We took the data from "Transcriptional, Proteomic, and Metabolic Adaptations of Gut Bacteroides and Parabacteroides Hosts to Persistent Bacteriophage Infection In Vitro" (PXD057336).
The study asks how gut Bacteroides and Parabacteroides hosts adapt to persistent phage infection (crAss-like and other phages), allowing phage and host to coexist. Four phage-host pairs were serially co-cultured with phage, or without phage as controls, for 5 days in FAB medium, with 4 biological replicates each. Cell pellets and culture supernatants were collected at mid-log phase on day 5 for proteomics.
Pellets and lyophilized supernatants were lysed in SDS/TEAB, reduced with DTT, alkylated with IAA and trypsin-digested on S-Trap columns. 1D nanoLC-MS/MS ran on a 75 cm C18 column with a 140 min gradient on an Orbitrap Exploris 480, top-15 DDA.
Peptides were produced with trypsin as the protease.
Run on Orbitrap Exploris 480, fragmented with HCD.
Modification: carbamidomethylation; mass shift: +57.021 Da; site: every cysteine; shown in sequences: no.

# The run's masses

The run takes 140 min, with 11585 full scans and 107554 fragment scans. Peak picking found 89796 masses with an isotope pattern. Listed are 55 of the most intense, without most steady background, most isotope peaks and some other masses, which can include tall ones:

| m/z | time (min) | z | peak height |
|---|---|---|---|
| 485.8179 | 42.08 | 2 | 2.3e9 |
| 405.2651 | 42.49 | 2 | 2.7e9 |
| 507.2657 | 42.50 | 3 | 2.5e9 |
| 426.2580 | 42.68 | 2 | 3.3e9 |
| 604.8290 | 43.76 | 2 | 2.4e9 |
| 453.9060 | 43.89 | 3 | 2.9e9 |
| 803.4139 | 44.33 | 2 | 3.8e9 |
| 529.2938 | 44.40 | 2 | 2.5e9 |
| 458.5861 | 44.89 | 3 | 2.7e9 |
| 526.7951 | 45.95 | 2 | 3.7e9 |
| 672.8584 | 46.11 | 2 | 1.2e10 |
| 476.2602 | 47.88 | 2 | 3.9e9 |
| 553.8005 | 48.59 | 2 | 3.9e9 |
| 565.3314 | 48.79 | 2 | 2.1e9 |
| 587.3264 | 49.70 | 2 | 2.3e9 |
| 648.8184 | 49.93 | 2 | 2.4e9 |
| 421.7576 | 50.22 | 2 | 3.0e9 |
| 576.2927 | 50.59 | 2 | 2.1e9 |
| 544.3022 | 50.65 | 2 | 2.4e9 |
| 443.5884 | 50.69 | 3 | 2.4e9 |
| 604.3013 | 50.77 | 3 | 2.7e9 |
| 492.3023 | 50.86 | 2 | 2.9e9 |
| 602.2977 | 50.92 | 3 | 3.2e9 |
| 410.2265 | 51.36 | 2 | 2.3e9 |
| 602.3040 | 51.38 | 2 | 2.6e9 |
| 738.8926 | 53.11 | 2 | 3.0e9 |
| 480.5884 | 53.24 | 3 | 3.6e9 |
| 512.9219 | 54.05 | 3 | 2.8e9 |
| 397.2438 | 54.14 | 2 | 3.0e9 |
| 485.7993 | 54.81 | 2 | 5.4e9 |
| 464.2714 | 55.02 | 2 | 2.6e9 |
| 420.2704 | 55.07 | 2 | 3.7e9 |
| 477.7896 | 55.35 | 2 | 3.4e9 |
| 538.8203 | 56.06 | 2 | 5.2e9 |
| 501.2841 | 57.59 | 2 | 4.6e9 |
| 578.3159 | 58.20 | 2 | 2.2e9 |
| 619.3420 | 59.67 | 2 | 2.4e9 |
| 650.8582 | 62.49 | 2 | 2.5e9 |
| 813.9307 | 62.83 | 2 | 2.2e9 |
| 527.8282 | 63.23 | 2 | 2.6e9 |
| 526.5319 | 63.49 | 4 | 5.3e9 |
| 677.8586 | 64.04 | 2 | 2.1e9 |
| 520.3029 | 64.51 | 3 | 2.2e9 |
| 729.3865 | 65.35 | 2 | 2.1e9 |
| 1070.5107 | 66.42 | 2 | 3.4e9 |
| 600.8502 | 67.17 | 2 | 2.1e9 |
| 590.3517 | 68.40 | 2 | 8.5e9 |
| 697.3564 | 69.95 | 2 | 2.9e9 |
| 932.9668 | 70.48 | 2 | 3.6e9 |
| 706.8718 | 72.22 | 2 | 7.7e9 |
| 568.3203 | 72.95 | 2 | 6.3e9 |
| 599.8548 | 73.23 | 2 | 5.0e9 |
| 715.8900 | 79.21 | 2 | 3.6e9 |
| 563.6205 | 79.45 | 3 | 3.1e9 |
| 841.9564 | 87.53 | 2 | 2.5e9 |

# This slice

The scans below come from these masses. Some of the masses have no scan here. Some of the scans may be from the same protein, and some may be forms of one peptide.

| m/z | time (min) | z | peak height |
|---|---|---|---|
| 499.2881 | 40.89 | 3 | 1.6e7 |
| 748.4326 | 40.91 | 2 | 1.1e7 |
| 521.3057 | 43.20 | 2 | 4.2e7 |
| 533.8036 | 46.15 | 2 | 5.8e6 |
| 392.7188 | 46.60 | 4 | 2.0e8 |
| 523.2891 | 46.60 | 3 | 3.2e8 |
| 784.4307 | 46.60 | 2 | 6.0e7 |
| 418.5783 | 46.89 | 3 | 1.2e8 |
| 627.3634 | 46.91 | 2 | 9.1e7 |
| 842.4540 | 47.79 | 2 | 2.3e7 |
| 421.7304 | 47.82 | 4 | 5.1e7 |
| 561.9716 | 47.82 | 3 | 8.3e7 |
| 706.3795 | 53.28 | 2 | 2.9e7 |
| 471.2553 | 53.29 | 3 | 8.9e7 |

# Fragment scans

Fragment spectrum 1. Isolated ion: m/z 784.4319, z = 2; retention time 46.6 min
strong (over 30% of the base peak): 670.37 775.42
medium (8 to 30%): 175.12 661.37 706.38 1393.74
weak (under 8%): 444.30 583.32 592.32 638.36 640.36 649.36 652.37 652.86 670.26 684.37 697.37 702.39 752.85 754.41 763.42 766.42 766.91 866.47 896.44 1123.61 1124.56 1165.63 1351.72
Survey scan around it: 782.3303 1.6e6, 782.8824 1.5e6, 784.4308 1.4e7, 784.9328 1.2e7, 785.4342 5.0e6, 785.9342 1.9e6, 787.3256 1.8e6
What each peak is: {"175.12": "y1", "444.30": "y3", "638.36": "PVIGRD internal", "661.37": "y11-H2O++", "670.37": "y11++", "684.37": "y5-H2O", "697.37": "b12++", "702.39": "y5", "775.42": "precursor-H2O++", "866.47": "b8", "1124.56": "b10", "1393.74": "b12"}
Candidate: LDPVIGRDEEIRR
ID confidence: probable, 90%
Protein: Chaperone protein ClpB (clpB, A0A3E4KXN7, Bacteroides intestinalis)

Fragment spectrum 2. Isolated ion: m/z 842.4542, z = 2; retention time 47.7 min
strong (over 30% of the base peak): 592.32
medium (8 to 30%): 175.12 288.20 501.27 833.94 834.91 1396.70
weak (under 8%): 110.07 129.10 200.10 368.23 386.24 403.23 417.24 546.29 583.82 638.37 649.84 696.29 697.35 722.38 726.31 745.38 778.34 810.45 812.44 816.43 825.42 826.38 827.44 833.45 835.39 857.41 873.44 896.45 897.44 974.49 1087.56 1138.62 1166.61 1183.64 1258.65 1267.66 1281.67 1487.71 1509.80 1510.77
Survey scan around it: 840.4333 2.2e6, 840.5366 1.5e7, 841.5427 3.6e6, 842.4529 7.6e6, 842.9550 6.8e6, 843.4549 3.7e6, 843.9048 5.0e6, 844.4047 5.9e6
What each peak is: {"175.12": "y1", "288.20": "y2", "368.23": "b4-H2O", "386.24": "b4", "417.24": "y3", "501.27": "b5", "546.29": "y4", "583.82": "y10-NH3++", "592.32": "y10++", "649.84": "y11++", "833.45": "precursor-H2O++", "833.94": "precursor-NH3++", "857.41": "y7-NH3", "1138.62": "b11", "1166.61": "y10-NH3", "1183.64": "y10", "1267.66": "b12", "1396.70": "b13"}
Candidate: SGKLDPVIGRDEEIR
ID confidence: probable, 90%
Protein: Chaperone protein ClpB (clpB, A0A3E4KXN7, Bacteroides intestinalis)

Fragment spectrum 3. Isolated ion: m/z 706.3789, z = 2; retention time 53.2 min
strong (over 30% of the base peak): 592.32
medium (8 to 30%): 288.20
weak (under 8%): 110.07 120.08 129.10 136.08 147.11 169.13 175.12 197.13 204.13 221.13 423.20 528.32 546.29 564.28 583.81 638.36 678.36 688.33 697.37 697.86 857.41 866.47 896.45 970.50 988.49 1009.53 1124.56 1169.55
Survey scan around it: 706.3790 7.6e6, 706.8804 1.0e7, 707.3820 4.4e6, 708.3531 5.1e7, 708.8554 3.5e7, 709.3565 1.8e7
Compared with scan 1, this peptide measures about 156.11 Da lighter. Shared peaks include that scan's b8, b10 and y1. Shifted by that mass, divided by the ion's charge: scan 1's y3 to 288.20 (y2 here), y5 to 546.29 (y4 here), y11++ to 592.32 (y10++ here).
What each peak is: {"169.13": "PV-CO internal", "175.12": "y1", "197.13": "PV internal", "288.20": "y2", "546.29": "y4", "583.81": "y10-NH3++", "592.32": "y10++", "638.36": "PVIGRD internal", "697.37": "precursor-H2O++", "697.86": "precursor-NH3++", "857.41": "y7-NH3", "866.47": "b8", "970.50": "y8-NH3", "1124.56": "b10"}
Candidate: LDPVIGRDEEIR
ID confidence: probable, 90%
Protein: Chaperone protein ClpB (clpB, A0A3E4KXN7, Bacteroides intestinalis)

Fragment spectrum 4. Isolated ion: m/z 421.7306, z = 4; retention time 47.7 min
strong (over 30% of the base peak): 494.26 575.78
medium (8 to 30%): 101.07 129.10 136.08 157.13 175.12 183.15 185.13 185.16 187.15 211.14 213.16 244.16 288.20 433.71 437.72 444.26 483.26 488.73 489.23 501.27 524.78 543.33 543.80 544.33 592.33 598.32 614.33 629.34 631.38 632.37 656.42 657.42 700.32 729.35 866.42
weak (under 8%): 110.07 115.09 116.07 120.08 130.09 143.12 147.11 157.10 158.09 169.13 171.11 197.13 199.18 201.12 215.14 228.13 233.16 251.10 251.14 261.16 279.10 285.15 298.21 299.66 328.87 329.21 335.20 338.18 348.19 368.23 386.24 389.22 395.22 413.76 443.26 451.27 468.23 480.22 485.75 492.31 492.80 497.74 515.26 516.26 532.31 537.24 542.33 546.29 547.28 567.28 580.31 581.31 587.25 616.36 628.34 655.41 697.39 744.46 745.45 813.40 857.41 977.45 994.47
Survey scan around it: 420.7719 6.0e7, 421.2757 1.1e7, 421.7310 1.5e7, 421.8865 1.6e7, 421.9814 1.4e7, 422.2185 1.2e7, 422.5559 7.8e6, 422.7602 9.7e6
Same neutral mass as scan 2, in a different charge state and at about the same time. Shared peaks include scan 2's b4, b5, y1, y2, y4 and y10++.
What each peak is: {"158.09": "y1-NH3", "175.12": "y1", "251.14": "b5++", "288.20": "y2", "299.66": "b6++", "368.23": "b4-H2O", "386.24": "b4", "395.22": "y10+++", "437.72": "y7++", "483.26": "b5-H2O", "485.75": "y8-NH3++", "494.26": "y8++", "501.27": "b5", "543.80": "y9++", "546.29": "y4", "580.31": "b6-H2O", "592.33": "y10++", "598.32": "b6", "697.39": "b7", "857.41": "y7-NH3"}
Candidate: SGKLDPVIGRDEEIR
ID confidence: confident, 99%
Protein: Chaperone protein ClpB (clpB, A0A3E4KXN7, Bacteroides intestinalis)
Another precursor seems to contribute: ALIVAQPK (2+), giving y1 147.11, b2 185.13, y2 244.16, b3 298.21, y4 443.26, y5 542.33, y6 655.41

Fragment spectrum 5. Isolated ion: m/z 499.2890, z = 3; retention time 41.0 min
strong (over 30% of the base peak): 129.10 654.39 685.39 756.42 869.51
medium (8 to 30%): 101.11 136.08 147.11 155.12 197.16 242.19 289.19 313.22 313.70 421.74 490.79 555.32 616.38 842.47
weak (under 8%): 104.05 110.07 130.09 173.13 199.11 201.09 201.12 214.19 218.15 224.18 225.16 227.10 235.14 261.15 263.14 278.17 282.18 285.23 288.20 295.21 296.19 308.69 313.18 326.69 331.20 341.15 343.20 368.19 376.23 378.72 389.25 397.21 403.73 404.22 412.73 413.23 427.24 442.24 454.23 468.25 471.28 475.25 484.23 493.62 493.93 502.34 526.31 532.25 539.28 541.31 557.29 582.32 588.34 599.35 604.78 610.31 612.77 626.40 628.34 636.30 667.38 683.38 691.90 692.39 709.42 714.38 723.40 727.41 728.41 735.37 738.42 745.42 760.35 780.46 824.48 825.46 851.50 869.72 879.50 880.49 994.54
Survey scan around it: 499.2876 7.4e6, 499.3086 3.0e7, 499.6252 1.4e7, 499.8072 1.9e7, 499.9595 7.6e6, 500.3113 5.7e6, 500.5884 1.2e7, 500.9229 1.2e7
What each peak is: {"101.11": "immonium K", "129.10": "y1-H2O", "130.09": "y1-NH3", "147.11": "y1", "261.15": "y2", "278.17": "b5++", "308.69": "y5++", "341.15": "PEN internal", "376.23": "b7++", "389.25": "y3", "412.73": "y7-H2O++", "413.23": "y7-NH3++", "421.74": "y7++", "442.24": "LRGD internal", "454.23": "PENL internal", "471.28": "y8++", "493.62": "precursor-NH3+++", "502.34": "y4", "555.32": "b5", "557.29": "y10++", "582.32": "PENLK internal", "599.35": "y5-NH3", "616.38": "y5", "626.40": "a6", "654.39": "b6", "683.38": "y12-NH3++", "691.90": "y12++", "727.41": "y6-H2O", "745.42": "y6", "824.48": "y7-H2O", "825.46": "y7-NH3", "842.47": "y7", "880.49": "b8", "994.54": "b9"}
Candidate: ILRGDVPENLKNK
ID confidence: confident, 99%
Protein: Chaperone protein ClpB (clpB, A0A3E4KXN7, Bacteroides intestinalis)
Another precursor seems to contribute: KLAPLADAAK (2+), giving y2 218.15, b2 242.19, y3 289.19, b3 313.22, y4 404.22, y5 475.25, y6 588.34, y7 685.39, b7 709.42, y8 756.42, b8 780.46, b9 851.50, y9 869.51

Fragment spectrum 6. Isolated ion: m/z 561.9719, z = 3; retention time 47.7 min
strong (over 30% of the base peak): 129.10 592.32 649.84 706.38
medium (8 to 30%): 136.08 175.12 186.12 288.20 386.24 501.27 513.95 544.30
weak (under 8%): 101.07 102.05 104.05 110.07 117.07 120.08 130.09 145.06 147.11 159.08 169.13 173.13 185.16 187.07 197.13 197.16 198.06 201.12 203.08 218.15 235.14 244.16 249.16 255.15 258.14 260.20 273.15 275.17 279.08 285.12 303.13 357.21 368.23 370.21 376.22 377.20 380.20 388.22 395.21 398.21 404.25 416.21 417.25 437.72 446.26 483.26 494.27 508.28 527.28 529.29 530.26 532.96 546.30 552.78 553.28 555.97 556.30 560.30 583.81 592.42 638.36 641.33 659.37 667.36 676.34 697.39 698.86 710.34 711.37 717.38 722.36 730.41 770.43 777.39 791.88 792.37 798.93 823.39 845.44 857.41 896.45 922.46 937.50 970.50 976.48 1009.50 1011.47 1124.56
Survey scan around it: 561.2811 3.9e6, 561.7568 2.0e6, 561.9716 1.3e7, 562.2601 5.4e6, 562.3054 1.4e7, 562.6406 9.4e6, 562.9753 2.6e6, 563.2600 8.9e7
The same neutral mass as scan 2, at another charge and at about the same time. Recurring here: scan 2's b4, b5, y1, y2, y3, y10++ and y11++.
What each peak is: {"102.05": "immonium E", "117.07": "a2", "145.06": "b2", "169.13": "PV-CO internal", "175.12": "y1", "186.12": "GK internal", "197.13": "PV internal", "255.15": "b3-H2O", "273.15": "b3", "288.20": "y2", "357.21": "KLD internal", "368.23": "b4-H2O", "386.24": "b4", "417.25": "y3", "437.72": "y7++", "483.26": "b5-H2O", "494.27": "y8++", "501.27": "b5", "513.95": "y13+++", "532.96": "y14+++", "555.97": "precursor-H2O+++", "556.30": "precursor-NH3+++", "583.81": "y10-NH3++", "592.32": "y10++", "638.36": "PVIGRD internal", "649.84": "y11++", "697.39": "b7", "698.86": "b13++", "706.38": "y12++", "770.43": "y13++", "798.93": "y14++", "857.41": "y7-NH3", "970.50": "y8-NH3"}
Candidate: SGKLDPVIGRDEEIR
ID confidence: confident, 99%
Protein: Chaperone protein ClpB (clpB, A0A3E4KXN7, Bacteroides intestinalis)
Another precursor seems to contribute: M(+15.99)MDAVNGLEK (2+), giving y1 147.11, b2 279.08, y5 560.30, y6 659.37, y7 730.41, y8 845.44, y9 976.48

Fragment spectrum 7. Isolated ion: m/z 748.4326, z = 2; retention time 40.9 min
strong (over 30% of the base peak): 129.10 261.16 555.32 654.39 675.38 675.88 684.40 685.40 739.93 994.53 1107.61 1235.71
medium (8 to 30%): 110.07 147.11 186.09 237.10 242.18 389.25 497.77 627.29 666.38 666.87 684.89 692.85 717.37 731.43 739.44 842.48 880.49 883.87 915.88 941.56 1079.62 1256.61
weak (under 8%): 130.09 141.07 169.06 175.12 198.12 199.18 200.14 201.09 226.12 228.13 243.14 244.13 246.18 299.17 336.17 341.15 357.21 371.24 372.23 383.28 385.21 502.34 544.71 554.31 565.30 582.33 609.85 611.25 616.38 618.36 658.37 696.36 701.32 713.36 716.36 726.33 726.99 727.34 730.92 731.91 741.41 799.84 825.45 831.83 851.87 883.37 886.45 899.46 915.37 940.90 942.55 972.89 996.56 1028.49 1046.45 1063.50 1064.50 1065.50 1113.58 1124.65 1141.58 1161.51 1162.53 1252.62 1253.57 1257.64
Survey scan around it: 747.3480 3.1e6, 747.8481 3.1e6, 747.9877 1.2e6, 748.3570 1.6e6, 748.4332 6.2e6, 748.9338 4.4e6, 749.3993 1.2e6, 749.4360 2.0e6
The same neutral mass as scan 5, in a different charge state and at about the same time. The peaks in common include that scan's b8, b9, y1, y2, y3, y4, y5 and y7.
What each peak is: {"129.10": "y1-H2O", "130.09": "y1-NH3", "147.11": "y1", "199.18": "a2", "200.14": "NL-CO internal", "228.13": "NL internal", "242.18": "LK internal", "243.14": "y2-H2O", "244.13": "y2-NH3", "261.16": "y2", "341.15": "PEN internal", "372.23": "y3-NH3", "383.28": "b3", "389.25": "y3", "497.77": "b9++", "502.34": "y4", "554.31": "b10++", "555.32": "b5", "582.33": "PENLK internal", "609.85": "b11-NH3++", "616.38": "y5", "618.36": "b11++", "654.39": "b6", "666.38": "b12-H2O++", "666.87": "b12-NH3++", "675.38": "b12++", "675.88": "b12++ M+1", "739.93": "precursor-NH3++", "842.48": "y7", "880.49": "b8", "994.53": "b9", "1079.62": "a10", "1107.61": "b10", "1113.58": "y10", "1235.71": "b11"}
Candidate: ILRGDVPENLKNK
ID confidence: confident, 99%
Protein: Chaperone protein ClpB (clpB, A0A3E4KXN7, Bacteroides intestinalis)

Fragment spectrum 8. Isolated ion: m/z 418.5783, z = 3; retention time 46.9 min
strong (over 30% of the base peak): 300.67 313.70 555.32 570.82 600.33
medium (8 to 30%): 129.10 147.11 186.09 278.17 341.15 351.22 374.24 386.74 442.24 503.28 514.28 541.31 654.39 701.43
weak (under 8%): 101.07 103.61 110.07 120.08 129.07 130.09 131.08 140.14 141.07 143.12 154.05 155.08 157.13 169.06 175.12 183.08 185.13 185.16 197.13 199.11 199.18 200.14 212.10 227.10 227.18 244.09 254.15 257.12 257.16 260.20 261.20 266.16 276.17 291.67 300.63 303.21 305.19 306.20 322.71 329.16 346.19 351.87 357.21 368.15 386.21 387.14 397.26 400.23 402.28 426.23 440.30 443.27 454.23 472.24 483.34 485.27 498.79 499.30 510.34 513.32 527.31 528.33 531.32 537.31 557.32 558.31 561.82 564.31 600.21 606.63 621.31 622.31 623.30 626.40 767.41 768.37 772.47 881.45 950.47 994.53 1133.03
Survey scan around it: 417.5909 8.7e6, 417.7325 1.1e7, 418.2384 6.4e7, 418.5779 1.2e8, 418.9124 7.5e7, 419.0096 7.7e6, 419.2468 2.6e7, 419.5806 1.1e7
Relative to scan 5, the neutral mass is about 242.13 Da lighter. Shared peaks include scan 5's b5, b5++, b6, b9 and y1. Moved by the same mass, divided by the ion's charge: scan 5's y5 to 374.24 (y3 here), y6 to 503.28 (y4 here), y7 to 600.33 (y5 here), y7++ to 300.67 (y5++ here), y12++ to 570.82 (y10++ here).
What each peak is: {"129.10": "y1-H2O", "130.09": "y1-NH3", "147.11": "y1", "197.13": "VP internal", "199.11": "PE-CO internal", "199.18": "a2", "227.10": "PE internal", "227.18": "b2", "244.09": "EN internal", "260.20": "y2", "278.17": "b5++", "291.67": "y5-H2O++", "300.67": "y5++", "329.16": "RGD internal", "341.15": "PEN internal", "357.21": "y3-NH3", "374.24": "y3", "440.30": "b4", "442.24": "LRGD internal", "454.23": "PENL internal", "485.27": "y4-H2O", "503.28": "y4", "514.28": "y9++", "537.31": "b5-H2O", "555.32": "b5", "561.82": "y10-H2O++", "570.82": "y10++", "600.33": "y5", "626.40": "a6", "654.39": "b6", "994.53": "b9"}
Candidate: ILRGDVPENLK
ID confidence: confident, 99%
Protein: Chaperone protein ClpB (clpB, A0A3E4KXN7, Bacteroides intestinalis)

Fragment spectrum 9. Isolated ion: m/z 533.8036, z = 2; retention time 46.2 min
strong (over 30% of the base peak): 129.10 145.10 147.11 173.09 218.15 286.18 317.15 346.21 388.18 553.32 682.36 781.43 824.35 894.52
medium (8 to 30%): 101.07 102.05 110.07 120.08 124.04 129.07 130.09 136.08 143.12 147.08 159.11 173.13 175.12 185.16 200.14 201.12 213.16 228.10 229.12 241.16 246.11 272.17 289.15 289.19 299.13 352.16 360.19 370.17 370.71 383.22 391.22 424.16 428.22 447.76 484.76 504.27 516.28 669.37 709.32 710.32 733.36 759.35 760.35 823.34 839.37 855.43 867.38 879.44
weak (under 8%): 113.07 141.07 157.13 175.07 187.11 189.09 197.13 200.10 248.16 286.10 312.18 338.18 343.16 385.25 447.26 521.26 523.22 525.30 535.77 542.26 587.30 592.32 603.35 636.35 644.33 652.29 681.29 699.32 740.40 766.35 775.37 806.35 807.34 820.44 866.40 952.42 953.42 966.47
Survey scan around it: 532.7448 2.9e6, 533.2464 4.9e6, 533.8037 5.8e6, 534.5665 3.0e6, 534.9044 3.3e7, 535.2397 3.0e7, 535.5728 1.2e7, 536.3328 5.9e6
What each peak is: {"102.05": "immonium E", "110.07": "immonium H", "145.10": "a2", "173.09": "b2", "175.12": "y1", "286.18": "b3", "312.18": "y2", "383.22": "y3", "385.25": "b4", "391.22": "y7++", "447.76": "y8++", "553.32": "y5", "682.36": "y6", "781.43": "y7", "894.52": "y8"}
Candidate: TAIVEGLAHR
ID confidence: confident, 99%
Protein: Chaperone protein ClpB (clpB, A0A3E4KXN7, Bacteroides intestinalis)

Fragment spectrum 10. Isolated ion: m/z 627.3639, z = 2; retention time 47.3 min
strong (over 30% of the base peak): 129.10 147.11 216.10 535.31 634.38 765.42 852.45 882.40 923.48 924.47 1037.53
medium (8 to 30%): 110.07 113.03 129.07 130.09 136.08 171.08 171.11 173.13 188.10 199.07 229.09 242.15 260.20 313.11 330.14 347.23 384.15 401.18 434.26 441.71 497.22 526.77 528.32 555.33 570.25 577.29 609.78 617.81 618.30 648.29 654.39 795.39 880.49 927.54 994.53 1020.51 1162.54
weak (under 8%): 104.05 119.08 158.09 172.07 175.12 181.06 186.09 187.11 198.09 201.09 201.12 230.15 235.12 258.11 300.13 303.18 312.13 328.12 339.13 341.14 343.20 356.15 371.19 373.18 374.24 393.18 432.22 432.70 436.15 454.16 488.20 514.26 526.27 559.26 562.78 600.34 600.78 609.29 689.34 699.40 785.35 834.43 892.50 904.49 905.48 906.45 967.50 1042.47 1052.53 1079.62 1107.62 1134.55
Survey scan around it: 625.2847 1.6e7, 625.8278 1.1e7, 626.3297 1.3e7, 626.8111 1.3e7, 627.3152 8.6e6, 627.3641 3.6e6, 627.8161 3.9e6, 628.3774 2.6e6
The same neutral mass as scan 8, in a different charge state and at about the same time. The peaks in common include scan 8's b5, b6, b9, y1, y2, y3 and y5.
What each peak is: {"129.10": "y1-H2O", "130.09": "y1-NH3", "147.11": "y1", "260.20": "y2", "374.24": "y3", "555.33": "b5", "600.34": "y5", "654.39": "b6", "699.40": "y6", "880.49": "b8", "994.53": "b9", "1079.62": "a10", "1107.62": "b10"}
Candidate: ILRGDVPENLK
ID confidence: probable, 90%
Protein: Chaperone protein ClpB (clpB, A0A3E4KXN7, Bacteroides intestinalis)
Another precursor seems to contribute: TNNASMVTSSLK (2+), giving b2 216.10, b3 330.14, y3 347.23, b4 401.18, y4 434.26, y5 535.31, y6 634.38, y7 765.42, y8 852.45, y9 923.48, y10 1037.53

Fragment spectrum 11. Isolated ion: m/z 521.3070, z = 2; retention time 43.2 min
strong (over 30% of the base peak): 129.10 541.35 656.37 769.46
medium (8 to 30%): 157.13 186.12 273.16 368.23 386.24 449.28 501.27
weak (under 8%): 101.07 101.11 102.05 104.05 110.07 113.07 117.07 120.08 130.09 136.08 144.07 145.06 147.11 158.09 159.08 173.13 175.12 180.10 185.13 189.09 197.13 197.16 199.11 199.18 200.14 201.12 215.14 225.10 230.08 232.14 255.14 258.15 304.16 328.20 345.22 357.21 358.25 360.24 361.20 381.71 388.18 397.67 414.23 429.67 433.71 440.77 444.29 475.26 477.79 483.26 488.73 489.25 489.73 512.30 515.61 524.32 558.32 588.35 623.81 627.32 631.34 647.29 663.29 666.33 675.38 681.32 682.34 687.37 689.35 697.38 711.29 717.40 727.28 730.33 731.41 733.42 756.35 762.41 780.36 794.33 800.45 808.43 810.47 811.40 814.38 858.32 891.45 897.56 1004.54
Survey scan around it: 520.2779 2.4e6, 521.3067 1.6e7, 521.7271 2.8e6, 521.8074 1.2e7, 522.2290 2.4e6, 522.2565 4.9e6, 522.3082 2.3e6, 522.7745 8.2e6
Compared with scan 4, the neutral mass is about 642.29 Da lighter. The peaks in common include that scan's b4, b5 and y1.
What each peak is: {"101.11": "immonium K", "117.07": "a2", "145.06": "b2", "158.09": "y1-NH3", "175.12": "y1", "186.12": "GK internal", "197.13": "PV internal", "232.14": "y2", "255.14": "b3-H2O", "273.16": "b3", "328.20": "y3-NH3", "345.22": "y3", "357.21": "KLD internal", "358.25": "a4", "368.23": "b4-H2O", "386.24": "b4", "414.23": "GKLD internal", "440.77": "y8-NH3++", "444.29": "y4", "449.28": "y8++", "477.79": "y9++", "483.26": "b5-H2O", "501.27": "b5", "512.30": "precursor-H2O++", "524.32": "y5-NH3", "541.35": "y5", "656.37": "y6", "769.46": "y7", "810.47": "b8", "897.56": "y8"}
Candidate: SGKLDPVIGR
ID confidence: confident, 99%
Protein: Chaperone protein ClpB (clpB, A0A3E4KXN7, Bacteroides intestinalis)
Another precursor seems to contribute: KATGSIIESSLDKGR (3+), giving b2 200.14, y3 360.24, y4 475.26, b6 558.32, y5 588.35, y7 762.41, b8 800.45, y8 891.45

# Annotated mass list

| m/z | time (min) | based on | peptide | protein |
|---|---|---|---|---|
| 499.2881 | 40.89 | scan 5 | ILRGDVPENLKNK | clpB |
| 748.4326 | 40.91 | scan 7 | ILRGDVPENLKNK | clpB |
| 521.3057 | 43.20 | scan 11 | SGKLDPVIGR | clpB |
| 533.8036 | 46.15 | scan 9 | TAIVEGLAHR | clpB |
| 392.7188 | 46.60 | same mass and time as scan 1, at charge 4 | LDPVIGRDEEIRR | clpB |
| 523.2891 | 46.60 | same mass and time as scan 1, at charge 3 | LDPVIGRDEEIRR | clpB |
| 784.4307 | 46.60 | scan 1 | LDPVIGRDEEIRR | clpB |
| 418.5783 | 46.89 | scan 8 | ILRGDVPENLK | clpB |
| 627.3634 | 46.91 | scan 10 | ILRGDVPENLK | clpB |
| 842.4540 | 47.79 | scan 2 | SGKLDPVIGRDEEIR | clpB |
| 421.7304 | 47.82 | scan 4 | SGKLDPVIGRDEEIR | clpB |
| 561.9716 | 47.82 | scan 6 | SGKLDPVIGRDEEIR | clpB |
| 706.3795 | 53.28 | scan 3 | LDPVIGRDEEIR | clpB |
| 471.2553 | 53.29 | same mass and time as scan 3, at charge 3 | LDPVIGRDEEIR | clpB |

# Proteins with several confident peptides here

- Scans 1, 2, 3, 4, 5, 6, 7, 8, 9, 10 and 11: 7 peptides of Chaperone protein ClpB (clpB, A0A3E4KXN7, Bacteroides intestinalis). These scans cover residues 172-187 and 211-233 of its 862 residues.